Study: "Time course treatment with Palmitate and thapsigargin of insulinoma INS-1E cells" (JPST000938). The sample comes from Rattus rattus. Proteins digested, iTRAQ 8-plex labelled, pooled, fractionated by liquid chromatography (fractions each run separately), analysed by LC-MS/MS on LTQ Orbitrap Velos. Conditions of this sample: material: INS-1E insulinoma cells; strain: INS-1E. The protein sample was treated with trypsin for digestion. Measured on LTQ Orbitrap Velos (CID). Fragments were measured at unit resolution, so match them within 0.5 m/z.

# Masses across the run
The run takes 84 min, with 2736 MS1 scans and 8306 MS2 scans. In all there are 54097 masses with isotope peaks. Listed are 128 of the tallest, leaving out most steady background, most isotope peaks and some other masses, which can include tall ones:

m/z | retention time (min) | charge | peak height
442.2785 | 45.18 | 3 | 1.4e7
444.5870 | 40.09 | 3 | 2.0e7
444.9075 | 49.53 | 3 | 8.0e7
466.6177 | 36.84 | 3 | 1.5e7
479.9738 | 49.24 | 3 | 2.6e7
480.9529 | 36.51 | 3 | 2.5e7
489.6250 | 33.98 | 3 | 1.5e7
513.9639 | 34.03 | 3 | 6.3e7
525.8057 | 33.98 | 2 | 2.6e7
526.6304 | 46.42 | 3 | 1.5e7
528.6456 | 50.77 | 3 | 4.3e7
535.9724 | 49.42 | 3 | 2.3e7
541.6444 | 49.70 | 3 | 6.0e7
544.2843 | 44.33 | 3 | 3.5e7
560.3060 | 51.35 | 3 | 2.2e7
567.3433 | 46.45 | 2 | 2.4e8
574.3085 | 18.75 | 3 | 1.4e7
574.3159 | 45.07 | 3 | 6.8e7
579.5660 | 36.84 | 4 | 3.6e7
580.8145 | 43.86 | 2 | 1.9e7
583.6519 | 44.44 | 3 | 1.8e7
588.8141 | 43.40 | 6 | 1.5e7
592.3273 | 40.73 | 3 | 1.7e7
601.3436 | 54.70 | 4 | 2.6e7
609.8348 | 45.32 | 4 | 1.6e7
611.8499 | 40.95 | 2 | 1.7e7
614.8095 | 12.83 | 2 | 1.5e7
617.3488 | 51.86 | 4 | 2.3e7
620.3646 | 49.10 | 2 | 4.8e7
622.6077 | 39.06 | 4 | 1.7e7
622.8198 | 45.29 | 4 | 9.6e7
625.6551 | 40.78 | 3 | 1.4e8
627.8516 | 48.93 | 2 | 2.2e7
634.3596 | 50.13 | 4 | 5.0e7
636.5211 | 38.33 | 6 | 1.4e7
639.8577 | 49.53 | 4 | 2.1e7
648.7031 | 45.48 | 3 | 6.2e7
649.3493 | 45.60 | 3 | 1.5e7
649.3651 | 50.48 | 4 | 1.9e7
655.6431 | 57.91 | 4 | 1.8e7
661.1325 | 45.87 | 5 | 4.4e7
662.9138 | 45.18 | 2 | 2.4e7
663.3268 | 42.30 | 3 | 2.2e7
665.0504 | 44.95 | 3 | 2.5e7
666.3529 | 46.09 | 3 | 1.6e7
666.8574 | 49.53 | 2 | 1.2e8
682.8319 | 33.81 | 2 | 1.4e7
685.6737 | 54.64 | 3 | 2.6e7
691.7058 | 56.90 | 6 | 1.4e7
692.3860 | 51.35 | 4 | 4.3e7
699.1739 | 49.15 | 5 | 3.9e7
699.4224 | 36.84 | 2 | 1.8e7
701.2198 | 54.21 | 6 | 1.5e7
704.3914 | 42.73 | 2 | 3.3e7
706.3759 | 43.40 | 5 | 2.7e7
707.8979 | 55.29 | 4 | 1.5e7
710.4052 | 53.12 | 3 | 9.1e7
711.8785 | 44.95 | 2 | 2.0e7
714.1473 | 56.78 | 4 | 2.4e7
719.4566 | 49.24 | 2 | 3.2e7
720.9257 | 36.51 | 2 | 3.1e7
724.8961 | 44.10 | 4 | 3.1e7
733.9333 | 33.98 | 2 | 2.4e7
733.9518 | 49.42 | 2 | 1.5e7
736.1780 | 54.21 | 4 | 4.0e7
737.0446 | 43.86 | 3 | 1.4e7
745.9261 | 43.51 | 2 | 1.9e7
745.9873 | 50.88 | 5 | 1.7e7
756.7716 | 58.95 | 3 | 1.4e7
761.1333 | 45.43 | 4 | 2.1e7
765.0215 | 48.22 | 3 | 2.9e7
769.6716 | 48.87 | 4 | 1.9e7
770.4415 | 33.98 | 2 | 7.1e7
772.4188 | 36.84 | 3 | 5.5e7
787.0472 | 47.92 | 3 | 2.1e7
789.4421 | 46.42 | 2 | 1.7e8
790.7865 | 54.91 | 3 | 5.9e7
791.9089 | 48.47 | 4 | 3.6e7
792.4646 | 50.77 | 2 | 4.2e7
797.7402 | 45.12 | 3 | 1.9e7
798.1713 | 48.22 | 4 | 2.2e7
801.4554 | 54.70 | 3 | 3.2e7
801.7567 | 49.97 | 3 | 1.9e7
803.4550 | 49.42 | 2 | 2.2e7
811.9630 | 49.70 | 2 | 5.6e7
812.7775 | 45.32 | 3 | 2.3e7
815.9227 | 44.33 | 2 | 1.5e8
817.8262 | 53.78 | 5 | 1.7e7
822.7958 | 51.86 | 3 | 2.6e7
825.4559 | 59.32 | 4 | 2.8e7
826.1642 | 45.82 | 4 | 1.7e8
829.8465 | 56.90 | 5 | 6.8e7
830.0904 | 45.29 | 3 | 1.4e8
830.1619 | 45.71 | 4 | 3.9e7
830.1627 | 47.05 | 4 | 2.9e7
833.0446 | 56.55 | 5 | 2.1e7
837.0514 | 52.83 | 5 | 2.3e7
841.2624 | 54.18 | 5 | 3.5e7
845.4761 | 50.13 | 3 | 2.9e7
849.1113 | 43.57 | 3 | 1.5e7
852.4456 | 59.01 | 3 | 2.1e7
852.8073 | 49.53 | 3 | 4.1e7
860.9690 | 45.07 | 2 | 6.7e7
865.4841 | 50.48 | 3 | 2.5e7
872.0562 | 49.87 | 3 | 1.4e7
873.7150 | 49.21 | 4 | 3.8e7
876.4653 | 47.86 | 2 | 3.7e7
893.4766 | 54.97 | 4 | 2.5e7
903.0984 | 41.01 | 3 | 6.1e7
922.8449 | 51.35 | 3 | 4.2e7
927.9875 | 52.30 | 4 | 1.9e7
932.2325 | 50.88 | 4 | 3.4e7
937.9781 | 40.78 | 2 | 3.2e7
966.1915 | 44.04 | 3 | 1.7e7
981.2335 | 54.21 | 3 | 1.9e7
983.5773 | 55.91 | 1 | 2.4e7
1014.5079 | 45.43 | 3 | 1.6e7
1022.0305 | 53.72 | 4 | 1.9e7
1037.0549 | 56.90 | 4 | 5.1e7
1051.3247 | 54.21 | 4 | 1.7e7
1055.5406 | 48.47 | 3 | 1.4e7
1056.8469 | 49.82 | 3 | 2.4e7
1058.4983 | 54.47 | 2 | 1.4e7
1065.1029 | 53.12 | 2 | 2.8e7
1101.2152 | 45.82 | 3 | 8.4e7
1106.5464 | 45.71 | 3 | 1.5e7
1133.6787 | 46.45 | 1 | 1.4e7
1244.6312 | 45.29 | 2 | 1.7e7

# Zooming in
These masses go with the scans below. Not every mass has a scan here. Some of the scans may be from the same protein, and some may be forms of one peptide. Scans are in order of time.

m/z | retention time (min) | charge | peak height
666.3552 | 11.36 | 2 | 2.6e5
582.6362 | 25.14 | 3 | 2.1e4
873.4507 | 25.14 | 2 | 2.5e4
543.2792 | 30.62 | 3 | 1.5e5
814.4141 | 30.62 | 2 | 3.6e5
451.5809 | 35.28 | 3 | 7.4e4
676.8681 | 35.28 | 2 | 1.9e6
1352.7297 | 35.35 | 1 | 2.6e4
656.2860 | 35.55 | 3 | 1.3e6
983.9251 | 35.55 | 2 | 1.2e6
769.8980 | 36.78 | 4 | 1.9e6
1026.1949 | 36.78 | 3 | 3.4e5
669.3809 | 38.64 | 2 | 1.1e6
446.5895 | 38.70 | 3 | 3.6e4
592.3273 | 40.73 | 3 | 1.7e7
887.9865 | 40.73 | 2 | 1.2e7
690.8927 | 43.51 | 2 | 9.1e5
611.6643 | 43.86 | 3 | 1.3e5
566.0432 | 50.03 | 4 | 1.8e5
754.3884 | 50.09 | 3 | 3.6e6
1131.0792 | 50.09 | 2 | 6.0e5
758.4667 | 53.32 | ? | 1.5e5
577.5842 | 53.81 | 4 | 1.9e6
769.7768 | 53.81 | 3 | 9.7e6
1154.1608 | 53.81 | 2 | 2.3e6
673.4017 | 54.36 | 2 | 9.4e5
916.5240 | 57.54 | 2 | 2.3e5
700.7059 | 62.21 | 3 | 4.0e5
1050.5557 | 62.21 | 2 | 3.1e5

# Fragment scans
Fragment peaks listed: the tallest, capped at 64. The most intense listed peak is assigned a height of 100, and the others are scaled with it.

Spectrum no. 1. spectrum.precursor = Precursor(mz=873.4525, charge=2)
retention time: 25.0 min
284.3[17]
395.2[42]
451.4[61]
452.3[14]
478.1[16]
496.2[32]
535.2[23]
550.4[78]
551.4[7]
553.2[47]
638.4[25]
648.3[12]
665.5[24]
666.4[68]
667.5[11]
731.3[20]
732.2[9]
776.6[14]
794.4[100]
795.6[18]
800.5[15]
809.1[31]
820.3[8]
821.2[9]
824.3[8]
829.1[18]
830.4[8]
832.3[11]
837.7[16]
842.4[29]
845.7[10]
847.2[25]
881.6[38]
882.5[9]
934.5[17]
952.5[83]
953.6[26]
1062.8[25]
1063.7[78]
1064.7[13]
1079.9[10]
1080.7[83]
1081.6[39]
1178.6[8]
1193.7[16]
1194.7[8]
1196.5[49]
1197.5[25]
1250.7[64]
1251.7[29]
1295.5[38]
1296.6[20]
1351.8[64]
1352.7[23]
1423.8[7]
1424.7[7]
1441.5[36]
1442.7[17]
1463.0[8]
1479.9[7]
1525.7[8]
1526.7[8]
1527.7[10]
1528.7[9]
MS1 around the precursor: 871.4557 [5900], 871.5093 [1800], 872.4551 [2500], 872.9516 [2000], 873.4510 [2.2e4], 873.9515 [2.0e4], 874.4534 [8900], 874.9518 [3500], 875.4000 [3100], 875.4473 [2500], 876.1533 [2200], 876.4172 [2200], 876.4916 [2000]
Shortlist: {"[Acetyl]-SHQTGIQASEDVK[iTRAQ8plex]": "almost certain"}
From: Twinfilin-1 (Twf1, Q5RJR2, Rattus norvegicus)
Matched peaks:
y1 +K[iTRAQ8plex]	451.4
y2 +V	550.4
y3 +D	665.5
y5 +SE	881.6
y6 +A	952.5
y7 +Q	1080.7
y8 +I	1193.7
y9 +G	1250.7
y10 +T	1351.8
y11 +Q	1479.9
y12²⁺ +H	809.1
b3 +[Acetyl]-SHQ	395.2
b4 +T	496.2
b5 +G	553.2
b6 +I	666.4
b11	1196.5
b12 +V	1295.5
b4-H2O	478.1
b5-H2O	535.2
b11-H2O	1178.6
a6	638.4
b7 or y4	794.4
y6-H2O or b9-H2O	934.5
y1 M+1	452.3
y2 M+1	551.4
b6 M+1	667.5
y5 M+1	882.5
y6 M+1	953.6
y8 M+1	1194.7
b11 M+1	1197.5
y9 M+1	1251.7
b12 M+1	1296.6
y10 M+1	1352.7

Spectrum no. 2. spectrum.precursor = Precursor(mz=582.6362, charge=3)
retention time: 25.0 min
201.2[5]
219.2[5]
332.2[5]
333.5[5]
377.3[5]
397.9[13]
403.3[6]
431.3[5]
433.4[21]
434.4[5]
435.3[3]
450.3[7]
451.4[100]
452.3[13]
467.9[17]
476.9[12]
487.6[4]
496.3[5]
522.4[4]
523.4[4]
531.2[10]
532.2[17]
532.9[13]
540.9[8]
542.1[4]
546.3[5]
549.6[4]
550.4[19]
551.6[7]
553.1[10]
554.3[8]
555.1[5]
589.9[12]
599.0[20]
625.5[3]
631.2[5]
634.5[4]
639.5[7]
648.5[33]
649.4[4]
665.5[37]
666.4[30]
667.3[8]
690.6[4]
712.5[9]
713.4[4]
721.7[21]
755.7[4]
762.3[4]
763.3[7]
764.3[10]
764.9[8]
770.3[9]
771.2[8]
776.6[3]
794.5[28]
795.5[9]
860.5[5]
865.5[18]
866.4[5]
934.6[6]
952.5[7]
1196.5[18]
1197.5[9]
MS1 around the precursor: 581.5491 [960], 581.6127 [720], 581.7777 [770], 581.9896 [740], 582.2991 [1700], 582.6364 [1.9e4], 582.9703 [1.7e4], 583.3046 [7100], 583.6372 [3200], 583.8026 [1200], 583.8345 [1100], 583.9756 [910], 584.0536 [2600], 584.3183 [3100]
Same neutral mass as scan 1, at another charge and at about the same time. The peaks in common include scan 1's b4, b11, y1, y2 and y3.
Shortlist: {"[Acetyl]-SHQTGIQASEDVK[iTRAQ8plex]": "almost certain"}
From: Twinfilin-1 (Twf1, Q5RJR2, Rattus norvegicus)
Matched peaks:
y1 +K[iTRAQ8plex]	451.4
y2 +V	550.4
y3 +D	665.5
y4 +E	794.5
y7²⁺ +QAS	540.9
b4	496.3
b8	865.5
b11 +SED	1196.5
b11²⁺	599.0
b12²⁺ +V	648.5
b11-H2O²⁺	589.9
b7²⁺ or y4²⁺	397.9
b8²⁺ or y1-H2O	433.4
b9-H2O²⁺ or y6-H2O²⁺	467.9
y6²⁺ or b9²⁺	476.9
y1 M+1	452.3
y2 M+1	551.6
y4 M+1	795.5
b8 M+1	866.4
b11 M+1	1197.5

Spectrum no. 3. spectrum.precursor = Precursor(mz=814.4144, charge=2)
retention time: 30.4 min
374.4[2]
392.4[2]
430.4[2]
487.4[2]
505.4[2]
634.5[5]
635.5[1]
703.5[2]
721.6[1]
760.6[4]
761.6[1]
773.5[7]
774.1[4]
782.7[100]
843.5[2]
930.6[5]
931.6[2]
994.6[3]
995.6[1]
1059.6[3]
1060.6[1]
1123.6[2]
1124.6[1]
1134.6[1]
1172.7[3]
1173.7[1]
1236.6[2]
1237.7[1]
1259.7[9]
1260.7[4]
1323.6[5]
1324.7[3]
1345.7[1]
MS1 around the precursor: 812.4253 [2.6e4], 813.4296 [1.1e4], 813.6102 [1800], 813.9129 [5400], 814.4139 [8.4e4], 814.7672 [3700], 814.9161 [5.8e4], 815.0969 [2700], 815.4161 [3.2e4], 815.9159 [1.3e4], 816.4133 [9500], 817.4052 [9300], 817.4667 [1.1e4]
Shortlist: {"[iTRAQ8plex]-SLESM[Oxidation]GGSEALAR": "highly likely"}
From: Formin-like 3 (Fmnl3, A0A8I6A3S6, Rattus norvegicus)
Matched peaks:
y4	430.4
y8	760.6
y10 +SM[Oxidation]	994.6
b1 +[iTRAQ8plex]-S	392.4
b2 +L	505.4
b3 +E	634.5
b2-H2O	487.4
b3 M+1	635.5
y8 M+1	761.6
y10 M+1	995.6

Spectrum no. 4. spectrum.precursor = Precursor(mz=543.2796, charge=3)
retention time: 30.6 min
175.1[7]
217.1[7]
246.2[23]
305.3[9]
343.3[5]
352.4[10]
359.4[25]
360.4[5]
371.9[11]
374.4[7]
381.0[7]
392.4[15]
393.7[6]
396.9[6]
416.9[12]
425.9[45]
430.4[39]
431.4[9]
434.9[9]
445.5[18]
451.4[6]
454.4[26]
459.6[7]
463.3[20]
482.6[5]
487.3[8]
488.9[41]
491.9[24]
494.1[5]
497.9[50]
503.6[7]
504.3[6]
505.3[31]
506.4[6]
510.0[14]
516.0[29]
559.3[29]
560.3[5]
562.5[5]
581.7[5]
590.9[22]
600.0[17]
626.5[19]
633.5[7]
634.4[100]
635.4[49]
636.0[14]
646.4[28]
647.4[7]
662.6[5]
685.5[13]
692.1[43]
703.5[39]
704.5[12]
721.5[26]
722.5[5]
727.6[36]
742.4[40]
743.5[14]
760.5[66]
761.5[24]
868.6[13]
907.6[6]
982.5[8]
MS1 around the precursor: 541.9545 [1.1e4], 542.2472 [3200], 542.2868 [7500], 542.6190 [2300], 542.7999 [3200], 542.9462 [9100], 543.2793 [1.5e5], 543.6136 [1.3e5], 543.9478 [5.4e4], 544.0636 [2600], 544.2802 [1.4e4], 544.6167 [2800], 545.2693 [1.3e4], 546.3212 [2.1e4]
The same neutral mass as scan 3, in a different charge state and at about the same time. Recurring here: scan 3's b1, b2, b3, y4 and y8.
Shortlist: {"[iTRAQ8plex]-SLESM[Oxidation]GGSEALAR": "almost certain"}
From: Formin-like 3 (Fmnl3, A0A8I6A3S6, Rattus norvegicus)
Matched peaks:
y1 +R	175.1
y2 +A	246.2
y3 +L	359.4
y4 +A	430.4
y5 +E	559.3
y6 +S	646.4
y7 +G	703.5
y7²⁺	352.4
y8 +G	760.5
y8²⁺	381.0
y10²⁺ +SM[Oxidation]	497.9
y11²⁺ +E	562.5
b1 +[iTRAQ8plex]-S	392.4
b2 +L	505.3
b3 +E	634.4
b4 +S	721.5
b5 +M[Oxidation]	868.6
b6²⁺ +G	463.3
b7 +G	982.5
b7²⁺	491.9
b9²⁺ +SE	600.0
b11²⁺ +AL	692.1
b12²⁺ +A	727.6
y7-H2O	685.5
y7-H2O²⁺	343.3
y8-H2O²⁺	371.9
y9-H2O²⁺	445.5
y10-H2O²⁺	488.9
b2-H2O	487.3
b9-H2O²⁺	590.9
b10-H2O²⁺	626.5
y9²⁺ or b6-H2O²⁺	454.4
y3 M+1	360.4
y4 M+1	431.4
b2 M+1	506.4
y5 M+1	560.3
y6 M+1	647.4
y7 M+1	704.5
b4 M+1	722.5
y8 M+1	761.5

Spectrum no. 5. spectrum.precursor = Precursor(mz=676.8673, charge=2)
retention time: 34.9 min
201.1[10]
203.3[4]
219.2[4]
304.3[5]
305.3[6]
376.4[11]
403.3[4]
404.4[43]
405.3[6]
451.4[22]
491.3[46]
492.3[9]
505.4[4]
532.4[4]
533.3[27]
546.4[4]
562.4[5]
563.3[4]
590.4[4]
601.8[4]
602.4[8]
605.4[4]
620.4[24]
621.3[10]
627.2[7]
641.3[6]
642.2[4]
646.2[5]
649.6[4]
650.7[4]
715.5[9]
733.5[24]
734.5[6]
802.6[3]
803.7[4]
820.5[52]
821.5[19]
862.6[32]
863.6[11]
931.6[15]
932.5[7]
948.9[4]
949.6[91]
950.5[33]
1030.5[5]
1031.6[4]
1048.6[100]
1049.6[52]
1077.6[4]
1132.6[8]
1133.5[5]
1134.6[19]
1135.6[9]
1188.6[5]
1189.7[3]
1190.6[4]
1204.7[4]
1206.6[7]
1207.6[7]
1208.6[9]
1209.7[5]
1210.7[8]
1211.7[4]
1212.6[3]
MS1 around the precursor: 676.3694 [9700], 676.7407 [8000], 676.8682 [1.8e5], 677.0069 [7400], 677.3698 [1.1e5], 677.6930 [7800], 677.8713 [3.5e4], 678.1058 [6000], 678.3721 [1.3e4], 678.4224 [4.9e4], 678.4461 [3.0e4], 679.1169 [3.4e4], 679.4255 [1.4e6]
Shortlist: {"[iTRAQ8plex]-VESLESQTR": "almost certain"}
From: C-Jun-amino-terminal kinase-interacting protein 4 (Spag9, A0A0G2K6E8, Rattus norvegicus)
Matched peaks:
y4	491.3
y7 +SLE	820.5
y8 +E	949.6
b2 +[iTRAQ8plex]-VE	533.3
b5 +SLE	862.6
b7 +SQ	1077.6
b3-H2O	602.4
b4-H2O	715.5
a1	376.4
a2	505.4
b1 or y3	404.4
y5 or b3	620.4
y6 or b4	733.5
b6-H2O or y8-H2O	931.6
y4 M+1	492.3
y7 M+1	821.5
b5 M+1	863.6
y8 M+1	950.5

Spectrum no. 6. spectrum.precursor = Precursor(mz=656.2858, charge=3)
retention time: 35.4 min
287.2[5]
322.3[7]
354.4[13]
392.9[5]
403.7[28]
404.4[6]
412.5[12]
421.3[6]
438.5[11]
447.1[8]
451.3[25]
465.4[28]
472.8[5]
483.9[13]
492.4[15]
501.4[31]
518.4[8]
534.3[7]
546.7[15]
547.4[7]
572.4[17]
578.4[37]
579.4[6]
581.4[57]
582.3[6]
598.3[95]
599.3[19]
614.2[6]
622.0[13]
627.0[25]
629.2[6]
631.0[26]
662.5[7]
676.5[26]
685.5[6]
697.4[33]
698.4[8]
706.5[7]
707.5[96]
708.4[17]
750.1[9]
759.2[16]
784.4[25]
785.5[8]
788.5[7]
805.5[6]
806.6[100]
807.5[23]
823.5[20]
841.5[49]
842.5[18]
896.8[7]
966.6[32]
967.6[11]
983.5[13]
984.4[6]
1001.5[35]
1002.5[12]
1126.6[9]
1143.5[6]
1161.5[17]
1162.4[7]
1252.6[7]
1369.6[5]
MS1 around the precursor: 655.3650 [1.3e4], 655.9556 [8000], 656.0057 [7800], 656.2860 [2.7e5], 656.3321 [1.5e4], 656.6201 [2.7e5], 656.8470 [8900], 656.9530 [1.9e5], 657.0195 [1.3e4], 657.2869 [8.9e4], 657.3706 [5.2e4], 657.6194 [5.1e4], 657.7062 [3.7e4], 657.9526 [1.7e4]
Shortlist: {"[iTRAQ8plex]-C[Carbamidomethyl]IEVC[Carbamidomethyl]C[Carbamidomethyl]GSVM[Oxidation]EM[Oxidation]R": "almost certain"}
From: Sodium/potassium-transporting ATPase subunit alpha-1 (Atp1a1, P06685, Rattus norvegicus)
Matched peaks:
y2 +M[Oxidation]R	322.3
y3 +E	451.3
y4 +M[Oxidation]	598.3
y5 +V	697.4
y6 +S	784.4
y6²⁺	392.9
y7 +G	841.5
y7²⁺	421.3
y8 +C[Carbamidomethyl]	1001.5
y8²⁺	501.4
y9 +C[Carbamidomethyl]	1161.5
y9²⁺	581.4
y10²⁺ +V	631.0
b1 +[iTRAQ8plex]-C[Carbamidomethyl]	465.4
b2 +I	578.4
b3 +E	707.5
b3²⁺	354.4
b4 +V	806.6
b5 +C[Carbamidomethyl]	966.6
b5²⁺	483.9
b6 +C[Carbamidomethyl]	1126.6
b9 +GSV	1369.6
b9²⁺	685.5
b10²⁺ +M[Oxidation]	759.2
b11²⁺ +E	823.5
y7-H2O²⁺	412.5
y8-H2O	983.5
y8-H2O²⁺	492.4
y9-H2O	1143.5
y9-H2O²⁺	572.4
y10-H2O²⁺	622.0
b4-H2O	788.5
b8-H2O	1252.6
b8-H2O²⁺	627.0
b9-H2O²⁺	676.5
b10-H2O²⁺	750.1
b2 M+1	579.4
y4 M+1	599.3
y5 M+1	698.4
b3 M+1	708.4
y6 M+1	785.5
b4 M+1	807.5
y7 M+1	842.5
b5 M+1	967.6
y8 M+1	1002.5
y9 M+1	1162.4

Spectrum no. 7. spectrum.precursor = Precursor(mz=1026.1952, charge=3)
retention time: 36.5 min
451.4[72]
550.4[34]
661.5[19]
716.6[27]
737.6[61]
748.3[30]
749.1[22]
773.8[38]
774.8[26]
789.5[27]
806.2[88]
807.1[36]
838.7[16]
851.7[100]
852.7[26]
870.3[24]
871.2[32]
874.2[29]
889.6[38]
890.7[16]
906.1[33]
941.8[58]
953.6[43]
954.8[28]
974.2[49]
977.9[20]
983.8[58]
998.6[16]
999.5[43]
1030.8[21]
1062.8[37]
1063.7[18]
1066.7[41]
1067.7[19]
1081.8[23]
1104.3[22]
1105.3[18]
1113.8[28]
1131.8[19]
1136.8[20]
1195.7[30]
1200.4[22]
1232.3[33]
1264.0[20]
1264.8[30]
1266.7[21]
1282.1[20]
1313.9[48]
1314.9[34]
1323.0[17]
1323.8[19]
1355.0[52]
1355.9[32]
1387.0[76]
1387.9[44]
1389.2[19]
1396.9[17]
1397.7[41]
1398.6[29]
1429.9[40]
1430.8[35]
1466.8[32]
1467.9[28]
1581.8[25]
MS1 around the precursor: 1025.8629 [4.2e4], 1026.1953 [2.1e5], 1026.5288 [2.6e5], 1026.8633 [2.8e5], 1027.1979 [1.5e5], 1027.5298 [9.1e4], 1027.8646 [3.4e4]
Shortlist: {"[iTRAQ8plex]-K[iTRAQ8plex]NPGM[Oxidation]GNGDDEAAELM[Oxidation]QQVK[iTRAQ8plex]": "almost certain"}
From: Microtubule-associated protein RP/EB family member 1 (Mapre1, Q66HR2, Rattus norvegicus)
Matched peaks:
y1 +K[iTRAQ8plex]	451.4
y2 +V	550.4
y5 +M[Oxidation]QQ	953.6
y6 +L	1066.7
y7 +E	1195.7
y8 +A	1266.7
y10 +EA	1466.8
y11 +D	1581.8
y18²⁺	1113.8
b1 +[iTRAQ8plex]-K[iTRAQ8plex]	737.6
b2 +N	851.7
b7	1323.8
b10²⁺ +GDD	806.2
b11²⁺ +E	870.3
b12²⁺ +A	906.1
b13²⁺ +A	941.8
b15²⁺ +EL	1062.8
b17²⁺ +M[Oxidation]Q	1200.4
b18²⁺ +Q	1264.0
b19²⁺ +V	1313.9
y3-NH3	661.5
y4-NH3	789.5
b2 M+1	852.7
y5 M+1	954.8
y6 M+1	1067.7
y10 M+1	1467.9

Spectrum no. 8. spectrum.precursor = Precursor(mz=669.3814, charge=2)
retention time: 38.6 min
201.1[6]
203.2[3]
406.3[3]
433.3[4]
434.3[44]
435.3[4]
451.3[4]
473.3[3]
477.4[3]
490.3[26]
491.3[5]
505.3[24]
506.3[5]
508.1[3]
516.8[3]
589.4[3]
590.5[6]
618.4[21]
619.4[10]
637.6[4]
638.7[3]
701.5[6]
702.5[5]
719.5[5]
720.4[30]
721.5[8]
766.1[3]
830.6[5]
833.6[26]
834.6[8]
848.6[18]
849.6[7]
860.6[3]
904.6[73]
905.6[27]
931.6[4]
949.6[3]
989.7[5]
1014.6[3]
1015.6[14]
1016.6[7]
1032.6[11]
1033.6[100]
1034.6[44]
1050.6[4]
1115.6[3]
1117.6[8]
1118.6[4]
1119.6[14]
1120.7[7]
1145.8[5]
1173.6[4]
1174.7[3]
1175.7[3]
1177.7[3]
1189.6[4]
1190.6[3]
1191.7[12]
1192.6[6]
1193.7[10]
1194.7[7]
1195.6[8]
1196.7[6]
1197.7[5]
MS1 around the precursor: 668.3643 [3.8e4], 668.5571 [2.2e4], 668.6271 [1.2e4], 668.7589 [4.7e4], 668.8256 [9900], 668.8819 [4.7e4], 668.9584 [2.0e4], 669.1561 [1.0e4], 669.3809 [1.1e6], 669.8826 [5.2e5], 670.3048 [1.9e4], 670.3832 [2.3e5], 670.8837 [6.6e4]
Shortlist: {"[iTRAQ8plex]-EALTETTLR": "almost certain"}
From: Protein phosphatase 1 regulatory subunit (Ppp1r12c, A0A0G2K4R1, Rattus norvegicus)
Matched peaks:
y4	490.3
y5 +E	619.4
y6 +T	720.4
y7 +L	833.6
y8 +A	904.6
b1 +[iTRAQ8plex]-E	434.3
b2 +A	505.3
b3 +L	618.4
b4 +T	719.5
b5 +E	848.6
b6 +T	949.6
b7 +T	1050.6
y4-NH3	473.3
b4-H2O	701.5
b5-H2O	830.6
b6-H2O	931.6
b7-H2O	1032.6
b7-NH3	1033.6
b8-H2O	1145.8
a1	406.3
a2	477.4
a3	590.5
b1 M+1	435.3
y4 M+1	491.3
b2 M+1	506.3
y6 M+1	721.5
y7 M+1	834.6
b5 M+1	849.6
y8 M+1	905.6
b7-NH3 M+1	1034.6

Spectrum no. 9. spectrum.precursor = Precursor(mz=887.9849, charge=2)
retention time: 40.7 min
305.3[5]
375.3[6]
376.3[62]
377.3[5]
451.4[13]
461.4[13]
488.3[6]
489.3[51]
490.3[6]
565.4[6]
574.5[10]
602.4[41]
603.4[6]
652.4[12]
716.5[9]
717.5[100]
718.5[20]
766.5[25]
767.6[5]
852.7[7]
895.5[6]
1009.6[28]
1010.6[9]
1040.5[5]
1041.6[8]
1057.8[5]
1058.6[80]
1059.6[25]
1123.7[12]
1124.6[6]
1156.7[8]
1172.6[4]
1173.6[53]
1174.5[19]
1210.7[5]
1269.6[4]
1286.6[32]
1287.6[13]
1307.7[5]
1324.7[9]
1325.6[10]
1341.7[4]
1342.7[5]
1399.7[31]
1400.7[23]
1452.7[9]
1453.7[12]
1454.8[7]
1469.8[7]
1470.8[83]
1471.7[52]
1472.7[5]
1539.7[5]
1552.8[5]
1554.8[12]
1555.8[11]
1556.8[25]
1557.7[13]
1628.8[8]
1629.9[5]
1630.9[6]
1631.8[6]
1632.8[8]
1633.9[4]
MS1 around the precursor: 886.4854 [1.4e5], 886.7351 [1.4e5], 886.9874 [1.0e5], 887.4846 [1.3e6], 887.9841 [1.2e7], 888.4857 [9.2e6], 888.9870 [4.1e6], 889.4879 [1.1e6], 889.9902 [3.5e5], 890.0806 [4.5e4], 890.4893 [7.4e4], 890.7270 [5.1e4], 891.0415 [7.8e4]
Shortlist: {"[iTRAQ8plex]-ALIDYENSNK[iTRAQ8plex]": "highly likely"}
From: Sorting nexin-5 (Snx5, B1H267, Rattus norvegicus)
Matched peaks:
y1 +K[iTRAQ8plex]	451.4
y2 +N	565.4
y3 +S	652.4
y4 +N	766.5
y5 +E	895.5
y6 +Y	1058.6
y7 +D	1173.6
y8 +I	1286.6
y9 +L	1399.7
b1 +[iTRAQ8plex]-A	376.3
b2 +L	489.3
b3 +I	602.4
b4 +D	717.5
b6 +YE	1009.6
b7 +N	1123.7
b8 +S	1210.7
b9 +N	1324.7
y6-H2O	1040.5
y6-NH3	1041.6
y8-NH3	1269.6
b9-NH3	1307.7
a2	461.4
a3	574.5
b1 M+1	377.3
b2 M+1	490.3
b3 M+1	603.4
b4 M+1	718.5
y4 M+1	767.6
b6 M+1	1010.6
y6 M+1	1059.6
b7 M+1	1124.6
y7 M+1	1174.5
y8 M+1	1287.6
y9 M+1	1400.7

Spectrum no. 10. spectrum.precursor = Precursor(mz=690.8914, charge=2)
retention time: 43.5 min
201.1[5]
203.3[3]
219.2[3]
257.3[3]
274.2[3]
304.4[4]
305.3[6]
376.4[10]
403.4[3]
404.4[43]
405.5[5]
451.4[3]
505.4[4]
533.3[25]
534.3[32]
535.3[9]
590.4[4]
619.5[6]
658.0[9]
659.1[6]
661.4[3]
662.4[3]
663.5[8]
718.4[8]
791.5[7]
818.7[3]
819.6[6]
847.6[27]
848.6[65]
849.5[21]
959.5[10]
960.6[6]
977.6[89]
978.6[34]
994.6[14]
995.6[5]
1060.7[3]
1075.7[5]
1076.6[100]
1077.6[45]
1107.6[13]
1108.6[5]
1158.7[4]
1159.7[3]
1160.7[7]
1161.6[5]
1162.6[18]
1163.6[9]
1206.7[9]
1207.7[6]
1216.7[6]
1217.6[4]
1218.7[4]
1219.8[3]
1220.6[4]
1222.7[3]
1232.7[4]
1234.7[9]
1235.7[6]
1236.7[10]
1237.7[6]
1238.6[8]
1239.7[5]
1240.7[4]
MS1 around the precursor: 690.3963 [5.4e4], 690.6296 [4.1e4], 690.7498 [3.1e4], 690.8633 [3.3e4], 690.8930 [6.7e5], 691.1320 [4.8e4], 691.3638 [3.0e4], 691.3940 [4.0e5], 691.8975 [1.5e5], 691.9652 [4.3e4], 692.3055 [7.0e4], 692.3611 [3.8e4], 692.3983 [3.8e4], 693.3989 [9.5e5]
Shortlist: {"[iTRAQ8plex]-VEGQEFIVR": "almost certain"}
From: Unconventional myosin-X (Myo10, D3ZJP6, Rattus norvegicus)
Matched peaks:
y2 +VR	274.2
y4 +FI	534.3
y5 +E	663.5
y6 +Q	791.5
y7 +G	848.6
y8 +E	977.6
b1 +[iTRAQ8plex]-V	404.4
b2 +E	533.3
b3 +G	590.4
b4 +Q	718.4
b5 +E	847.6
b6 +F	994.6
b7 +I	1107.6
b8 +V	1206.7
y2-NH3	257.3
y8-H2O	959.5
a1	376.4
a2	505.4
a5	819.6
b1 M+1	405.5
y4 M+1	535.3
y7 M+1	849.5
y8 M+1	978.6
b6 M+1	995.6
b7 M+1	1108.6
b8 M+1	1207.7

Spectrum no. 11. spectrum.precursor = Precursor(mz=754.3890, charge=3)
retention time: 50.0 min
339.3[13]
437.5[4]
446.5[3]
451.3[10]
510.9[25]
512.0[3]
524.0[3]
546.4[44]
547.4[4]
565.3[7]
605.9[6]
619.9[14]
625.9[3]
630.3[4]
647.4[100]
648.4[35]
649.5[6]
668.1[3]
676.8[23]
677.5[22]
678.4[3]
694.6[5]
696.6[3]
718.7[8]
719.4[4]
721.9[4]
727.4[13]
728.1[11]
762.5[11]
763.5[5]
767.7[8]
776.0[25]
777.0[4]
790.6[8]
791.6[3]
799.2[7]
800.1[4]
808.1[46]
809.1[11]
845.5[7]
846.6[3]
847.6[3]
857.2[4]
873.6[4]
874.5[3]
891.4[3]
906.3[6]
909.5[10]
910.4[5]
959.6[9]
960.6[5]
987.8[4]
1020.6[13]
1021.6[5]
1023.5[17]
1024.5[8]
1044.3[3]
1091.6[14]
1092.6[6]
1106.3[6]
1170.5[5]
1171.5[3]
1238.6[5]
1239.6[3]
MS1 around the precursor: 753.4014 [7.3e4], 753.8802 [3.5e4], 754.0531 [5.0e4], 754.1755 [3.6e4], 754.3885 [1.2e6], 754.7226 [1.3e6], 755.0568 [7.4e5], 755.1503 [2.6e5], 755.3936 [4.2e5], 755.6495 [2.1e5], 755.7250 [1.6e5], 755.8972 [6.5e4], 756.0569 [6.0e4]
Shortlist: {"[iTRAQ8plex]-RTDLTEAFNM[Oxidation]DPVYLR": "almost certain"}
From: Aromatic-L-amino-acid decarboxylase (Ddc, P14173, Rattus norvegicus)
Matched peaks:
y3 +YLR	451.3
y5 +PV	647.4
y6 +D	762.5
y7 +M[Oxidation]	909.5
y8 +N	1023.5
y9 +F	1170.5
b3²⁺ +[iTRAQ8plex]-RTD	339.3
b4 +L	790.6
b6 +TE	1020.6
b6²⁺	510.9
b7 +A	1091.6
b7²⁺	546.4
b8 +F	1238.6
b8²⁺	619.9
b11²⁺ +NM[Oxidation]D	808.1
b15²⁺	1044.3
y12-H2O²⁺	727.4
b5-H2O	873.6
b9²⁺ or y11-H2O²⁺	676.8
y5 M+1	648.4
y6 M+1	763.5
b4 M+1	791.6
y7 M+1	910.4
b6 M+1	1021.6
y8 M+1	1024.5
b7 M+1	1092.6
y9 M+1	1171.5
b8 M+1	1239.6

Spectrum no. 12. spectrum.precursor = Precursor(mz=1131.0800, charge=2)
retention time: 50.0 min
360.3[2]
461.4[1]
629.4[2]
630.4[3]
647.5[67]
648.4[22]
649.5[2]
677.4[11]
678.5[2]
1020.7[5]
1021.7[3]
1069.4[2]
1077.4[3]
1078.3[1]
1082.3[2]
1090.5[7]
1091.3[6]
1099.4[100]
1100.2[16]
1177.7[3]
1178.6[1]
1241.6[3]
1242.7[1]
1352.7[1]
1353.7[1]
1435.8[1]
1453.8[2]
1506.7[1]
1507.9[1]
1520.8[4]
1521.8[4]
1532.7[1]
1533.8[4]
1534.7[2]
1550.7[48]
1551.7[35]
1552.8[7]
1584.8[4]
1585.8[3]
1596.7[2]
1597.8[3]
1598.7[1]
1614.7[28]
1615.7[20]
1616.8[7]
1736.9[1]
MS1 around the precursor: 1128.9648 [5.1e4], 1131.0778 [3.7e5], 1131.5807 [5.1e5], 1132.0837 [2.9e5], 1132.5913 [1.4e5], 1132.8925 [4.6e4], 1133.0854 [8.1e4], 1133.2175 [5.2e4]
Shortlist: {"[iTRAQ8plex]-RTDLTEAFNM[Oxidation]DPVYLR": "highly likely"}
From: Aromatic-L-amino-acid decarboxylase (Ddc, P14173, Rattus norvegicus)
Matched peaks:
y5	647.5
y10	1241.6
y13 +LTE	1584.8
b3 +[iTRAQ8plex]-RTD	677.4
b6 +LTE	1020.7
b11	1614.7
y5-H2O	629.4
y5-NH3	630.4
b11-H2O	1596.7
b11-NH3	1597.8
y5 M+1	648.4
b3 M+1	678.5
b6 M+1	1021.7
y10 M+1	1242.7
y13 M+1	1585.8
b11-NH3 M+1	1598.7
b11 M+1	1615.7

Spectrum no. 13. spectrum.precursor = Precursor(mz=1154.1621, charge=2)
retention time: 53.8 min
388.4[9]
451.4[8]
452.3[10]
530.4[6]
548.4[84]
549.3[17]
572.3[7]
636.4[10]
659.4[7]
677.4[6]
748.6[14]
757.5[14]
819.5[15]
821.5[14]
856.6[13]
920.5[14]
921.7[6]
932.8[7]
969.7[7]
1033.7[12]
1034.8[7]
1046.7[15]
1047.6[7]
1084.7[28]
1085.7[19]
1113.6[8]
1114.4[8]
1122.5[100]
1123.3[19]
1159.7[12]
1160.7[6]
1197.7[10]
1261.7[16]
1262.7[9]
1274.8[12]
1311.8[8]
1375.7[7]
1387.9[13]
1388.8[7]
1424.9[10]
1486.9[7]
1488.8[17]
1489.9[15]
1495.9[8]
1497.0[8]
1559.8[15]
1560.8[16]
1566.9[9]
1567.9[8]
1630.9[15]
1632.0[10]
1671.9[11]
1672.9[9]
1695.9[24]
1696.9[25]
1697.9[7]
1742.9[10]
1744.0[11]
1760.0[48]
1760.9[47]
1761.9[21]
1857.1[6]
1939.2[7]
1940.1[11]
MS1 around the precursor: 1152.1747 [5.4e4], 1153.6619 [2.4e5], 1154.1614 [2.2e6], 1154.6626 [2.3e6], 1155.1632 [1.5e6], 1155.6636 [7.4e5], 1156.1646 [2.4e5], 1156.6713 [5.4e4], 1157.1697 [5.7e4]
Shortlist: {"[iTRAQ8plex]-M[Oxidation]IAGQVLDINLAAEPK[iTRAQ8plex]": "almost certain"}
From: Heterogeneous nuclear ribonucleoprotein C (Hnrnpc, G3V9R8, Rattus norvegicus)
Matched peaks:
y1 +K[iTRAQ8plex]	451.4
y2 +P	548.4
y3 +E	677.4
y4 +A	748.6
y5 +A	819.5
y6 +L	932.8
y7 +N	1046.7
y8 +I	1159.7
y9 +D	1274.8
y10 +L	1387.9
y11 +V	1486.9
y13 +GQ	1671.9
b1 +[iTRAQ8plex]-M[Oxidation]	452.3
b3 +IA	636.4
b5 +GQ	821.5
b6 +V	920.5
b7 +L	1033.7
b9 +DI	1261.7
b10 +N	1375.7
b11 +L	1488.8
b12 +A	1559.8
b13 +A	1630.9
b14 +E	1760.0
b15 +P	1857.1
y2-H2O	530.4
y3-H2O	659.4
y14 or b14-NH3	1742.9
y2 M+1	549.3
b7 M+1	1034.8
y7 M+1	1047.6
y8 M+1	1160.7
b9 M+1	1262.7
y10 M+1	1388.8
b11 M+1	1489.9
b12 M+1	1560.8
b13 M+1	1632.0
y13 M+1	1672.9
b14 M+1	1760.9

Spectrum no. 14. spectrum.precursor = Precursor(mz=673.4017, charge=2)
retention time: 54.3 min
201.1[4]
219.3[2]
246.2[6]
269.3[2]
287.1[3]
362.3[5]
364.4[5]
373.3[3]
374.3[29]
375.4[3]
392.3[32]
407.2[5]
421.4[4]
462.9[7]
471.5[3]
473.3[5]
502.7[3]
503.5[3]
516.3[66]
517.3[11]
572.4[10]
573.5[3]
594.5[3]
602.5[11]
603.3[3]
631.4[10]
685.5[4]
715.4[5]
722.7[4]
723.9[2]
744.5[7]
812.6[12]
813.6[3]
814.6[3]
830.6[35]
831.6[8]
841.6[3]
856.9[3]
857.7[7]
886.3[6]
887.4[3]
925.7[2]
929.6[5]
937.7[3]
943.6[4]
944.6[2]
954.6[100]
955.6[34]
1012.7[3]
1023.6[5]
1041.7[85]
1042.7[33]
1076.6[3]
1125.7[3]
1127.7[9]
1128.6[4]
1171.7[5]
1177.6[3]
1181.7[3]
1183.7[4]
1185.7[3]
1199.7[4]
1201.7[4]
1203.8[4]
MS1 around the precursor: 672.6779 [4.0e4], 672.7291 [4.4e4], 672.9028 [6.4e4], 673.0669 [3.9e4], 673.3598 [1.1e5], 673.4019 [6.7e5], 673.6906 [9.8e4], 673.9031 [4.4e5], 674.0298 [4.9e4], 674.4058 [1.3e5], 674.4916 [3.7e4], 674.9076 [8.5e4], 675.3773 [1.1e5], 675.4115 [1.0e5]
Shortlist: {"[iTRAQ8plex]-SPLLDIVER": "almost certain"}
From: Twinfilin-1 (Twf1, Q5RJR2, Rattus norvegicus)
Matched peaks:
y4	516.3
y5 +D	631.4
y6 +L	744.5
y7 +L	857.7
y8 +P	954.6
b1 +[iTRAQ8plex]-S	392.3
b3 +PL	602.5
b5 +LD	830.6
b6 +I	943.6
b8 +VE	1171.7
y2-NH3	287.1
b5-H2O	812.6
b6-H2O	925.7
a1	364.4
y4 M+1	517.3
b5-H2O M+1	813.6
b5 M+1	831.6
b6 M+1	944.6
y8 M+1	955.6

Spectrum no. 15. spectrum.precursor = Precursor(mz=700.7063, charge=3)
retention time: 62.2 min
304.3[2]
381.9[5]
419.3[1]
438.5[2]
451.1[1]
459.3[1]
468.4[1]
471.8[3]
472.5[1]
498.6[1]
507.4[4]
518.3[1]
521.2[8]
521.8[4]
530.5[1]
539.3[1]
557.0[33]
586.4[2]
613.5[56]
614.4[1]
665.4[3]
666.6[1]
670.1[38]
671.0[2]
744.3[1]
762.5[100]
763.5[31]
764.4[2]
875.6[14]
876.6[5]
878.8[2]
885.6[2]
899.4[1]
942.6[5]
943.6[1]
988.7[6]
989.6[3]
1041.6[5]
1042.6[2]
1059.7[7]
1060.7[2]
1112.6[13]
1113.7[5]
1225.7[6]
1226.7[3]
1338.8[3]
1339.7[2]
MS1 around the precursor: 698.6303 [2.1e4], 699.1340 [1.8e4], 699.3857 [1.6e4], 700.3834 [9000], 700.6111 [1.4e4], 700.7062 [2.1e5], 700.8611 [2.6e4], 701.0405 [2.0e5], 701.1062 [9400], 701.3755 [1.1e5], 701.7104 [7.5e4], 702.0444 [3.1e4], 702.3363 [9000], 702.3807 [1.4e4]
Shortlist: {"[iTRAQ8plex]-YAW[Dioxidation]QGVALLPFVDER": "highly likely"}
From: 5'-3' exoribonuclease (Xrn2, A6K799, Rattus norvegicus)
Matched peaks:
y4	518.3
y5 +F	665.4
y6 +P	762.5
y6²⁺	381.9
y7 +L	875.6
y8 +L	988.7
y9 +A	1059.7
b5	942.6
b5²⁺	471.8
b6 +V	1041.6
b7 +A	1112.6
b7²⁺	557.0
b8 +L	1225.7
b8²⁺	613.5
b9 +L	1338.8
b9²⁺	670.1
y6 M+1	763.5
y7 M+1	876.6
b5 M+1	943.6
y8 M+1	989.6
b6 M+1	1042.6
y9 M+1	1060.7
b7 M+1	1113.7
b8 M+1	1226.7
b9 M+1	1339.7

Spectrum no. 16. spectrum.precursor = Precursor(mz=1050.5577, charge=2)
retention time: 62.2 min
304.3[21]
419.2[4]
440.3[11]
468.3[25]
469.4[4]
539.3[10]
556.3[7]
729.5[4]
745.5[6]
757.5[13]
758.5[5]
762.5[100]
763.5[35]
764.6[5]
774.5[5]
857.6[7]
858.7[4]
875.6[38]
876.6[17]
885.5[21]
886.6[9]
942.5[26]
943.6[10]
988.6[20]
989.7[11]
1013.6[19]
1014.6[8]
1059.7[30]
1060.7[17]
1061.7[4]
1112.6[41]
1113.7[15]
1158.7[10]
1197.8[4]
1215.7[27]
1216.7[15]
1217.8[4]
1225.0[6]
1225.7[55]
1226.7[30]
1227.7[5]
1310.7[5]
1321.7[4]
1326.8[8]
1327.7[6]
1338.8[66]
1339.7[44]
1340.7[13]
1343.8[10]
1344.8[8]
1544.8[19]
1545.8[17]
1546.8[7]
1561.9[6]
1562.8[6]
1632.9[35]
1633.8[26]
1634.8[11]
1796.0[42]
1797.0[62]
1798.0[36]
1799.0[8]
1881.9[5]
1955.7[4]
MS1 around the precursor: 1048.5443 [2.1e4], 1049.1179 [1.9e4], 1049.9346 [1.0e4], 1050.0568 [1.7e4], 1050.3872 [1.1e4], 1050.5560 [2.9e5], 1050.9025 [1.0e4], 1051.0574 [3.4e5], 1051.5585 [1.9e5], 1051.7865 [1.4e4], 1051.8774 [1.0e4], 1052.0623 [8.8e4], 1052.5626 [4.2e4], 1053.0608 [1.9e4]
Same neutral mass as scan 15, at another charge and at about the same time. Shared peaks include that scan's b5, b7, b8, b9, y6, y7, y8 and y9.
Shortlist: {"[iTRAQ8plex]-YAW[Dioxidation]QGVALLPFVDER": "highly likely"}
From: 5'-3' exoribonuclease (Xrn2, A6K799, Rattus norvegicus)
Matched peaks:
y2 +ER	304.3
y3 +D	419.2
y6 +PFV	762.5
y7 +L	875.6
y8 +L	988.6
y9 +A	1059.7
y10 +V	1158.7
y11 +G	1215.7
y12 +Q	1343.8
y13 +W[Dioxidation]	1561.9
y14 +A	1632.9
b1 +[iTRAQ8plex]-Y	468.3
b2 +A	539.3
b3 +W[Dioxidation]	757.5
b4 +Q	885.5
b5 +G	942.5
b7 +VA	1112.6
b8 +L	1225.7
b9 +L	1338.8
b13	1797.0
y6-NH3	745.5
y12-NH3	1326.8
y13-NH3	1544.8
b9-NH3	1321.7
a1	440.3
a3	729.5
a6	1013.6
a9	1310.7
b1 M+1	469.4
b3 M+1	758.5
y6 M+1	763.5
y7 M+1	876.6
b4 M+1	886.6
b5 M+1	943.6
y8 M+1	989.7
y9 M+1	1060.7
b7 M+1	1113.7
y11 M+1	1216.7
b8 M+1	1226.7
y12-NH3 M+1	1327.7
b9 M+1	1339.7
y12 M+1	1344.8
y13-NH3 M+1	1545.8
y13 M+1	1562.8
y14 M+1	1633.8
b13 M+1	1798.0

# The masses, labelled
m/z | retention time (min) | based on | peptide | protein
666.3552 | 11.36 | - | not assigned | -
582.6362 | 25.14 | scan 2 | [Acetyl]-SHQTGIQASEDVK[iTRAQ8plex] | Twf1
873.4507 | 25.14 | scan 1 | [Acetyl]-SHQTGIQASEDVK[iTRAQ8plex] | Twf1
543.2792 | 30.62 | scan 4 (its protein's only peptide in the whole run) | [iTRAQ8plex]-SLESM[Oxidation]GGSEALAR | Fmnl3 (rests on one peptide)
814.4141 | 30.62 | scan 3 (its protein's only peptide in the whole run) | [iTRAQ8plex]-SLESM[Oxidation]GGSEALAR | Fmnl3 (rests on one peptide)
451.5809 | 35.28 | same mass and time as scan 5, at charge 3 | [iTRAQ8plex]-VESLESQTR | Spag9
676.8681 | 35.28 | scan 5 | [iTRAQ8plex]-VESLESQTR | Spag9
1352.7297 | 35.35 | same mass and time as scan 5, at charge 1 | [iTRAQ8plex]-VESLESQTR | Spag9
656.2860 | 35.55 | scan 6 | [iTRAQ8plex]-C[Carbamidomethyl]IEVC[Carbamidomethyl]C[Carbamidomethyl]GSVM[Oxidation]EM[Oxidation]R | Atp1a1
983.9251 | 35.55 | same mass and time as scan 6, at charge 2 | [iTRAQ8plex]-C[Carbamidomethyl]IEVC[Carbamidomethyl]C[Carbamidomethyl]GSVM[Oxidation]EM[Oxidation]R | Atp1a1
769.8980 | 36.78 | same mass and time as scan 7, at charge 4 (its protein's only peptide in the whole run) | [iTRAQ8plex]-K[iTRAQ8plex]NPGM[Oxidation]GNGDDEAAELM[Oxidation]QQVK[iTRAQ8plex] | Mapre1 (rests on one peptide)
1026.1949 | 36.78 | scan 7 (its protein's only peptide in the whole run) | [iTRAQ8plex]-K[iTRAQ8plex]NPGM[Oxidation]GNGDDEAAELM[Oxidation]QQVK[iTRAQ8plex] | Mapre1 (rests on one peptide)
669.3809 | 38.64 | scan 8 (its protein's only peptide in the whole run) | [iTRAQ8plex]-EALTETTLR | Ppp1r12c (rests on one peptide)
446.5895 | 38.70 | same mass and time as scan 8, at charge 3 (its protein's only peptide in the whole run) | [iTRAQ8plex]-EALTETTLR | Ppp1r12c (rests on one peptide)
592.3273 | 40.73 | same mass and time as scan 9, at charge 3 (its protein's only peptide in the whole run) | [iTRAQ8plex]-ALIDYENSNK[iTRAQ8plex] | Snx5 (rests on one peptide)
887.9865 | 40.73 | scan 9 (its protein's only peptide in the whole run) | [iTRAQ8plex]-ALIDYENSNK[iTRAQ8plex] | Snx5 (rests on one peptide)
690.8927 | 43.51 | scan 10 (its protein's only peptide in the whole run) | [iTRAQ8plex]-VEGQEFIVR | Myo10 (rests on one peptide)
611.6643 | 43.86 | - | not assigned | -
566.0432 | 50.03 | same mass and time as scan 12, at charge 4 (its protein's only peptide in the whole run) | [iTRAQ8plex]-RTDLTEAFNM[Oxidation]DPVYLR | Ddc (rests on one peptide)
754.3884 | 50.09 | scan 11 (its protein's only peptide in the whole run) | [iTRAQ8plex]-RTDLTEAFNM[Oxidation]DPVYLR | Ddc (rests on one peptide)
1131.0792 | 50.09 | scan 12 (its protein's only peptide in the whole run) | [iTRAQ8plex]-RTDLTEAFNM[Oxidation]DPVYLR | Ddc (rests on one peptide)
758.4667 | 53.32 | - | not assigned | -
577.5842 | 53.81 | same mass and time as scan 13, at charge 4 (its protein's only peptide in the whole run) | [iTRAQ8plex]-M[Oxidation]IAGQVLDINLAAEPK[iTRAQ8plex] | Hnrnpc (rests on one peptide)
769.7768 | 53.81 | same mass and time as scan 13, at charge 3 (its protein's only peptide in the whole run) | [iTRAQ8plex]-M[Oxidation]IAGQVLDINLAAEPK[iTRAQ8plex] | Hnrnpc (rests on one peptide)
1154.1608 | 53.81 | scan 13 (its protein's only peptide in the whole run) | [iTRAQ8plex]-M[Oxidation]IAGQVLDINLAAEPK[iTRAQ8plex] | Hnrnpc (rests on one peptide)
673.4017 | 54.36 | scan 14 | [iTRAQ8plex]-SPLLDIVER | Twf1
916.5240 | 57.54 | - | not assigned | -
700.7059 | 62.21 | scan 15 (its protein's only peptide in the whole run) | [iTRAQ8plex]-YAW[Dioxidation]QGVALLPFVDER | Xrn2 (rests on one peptide)
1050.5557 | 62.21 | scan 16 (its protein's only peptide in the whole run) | [iTRAQ8plex]-YAW[Dioxidation]QGVALLPFVDER | Xrn2 (rests on one peptide)

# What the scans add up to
- Scans 1, 2 and 14: 2 peptides of Twinfilin-1 (Twf1, Q5RJR2, Rattus norvegicus). These scans cover residues 2-14 and 277-285 of its 350 residues.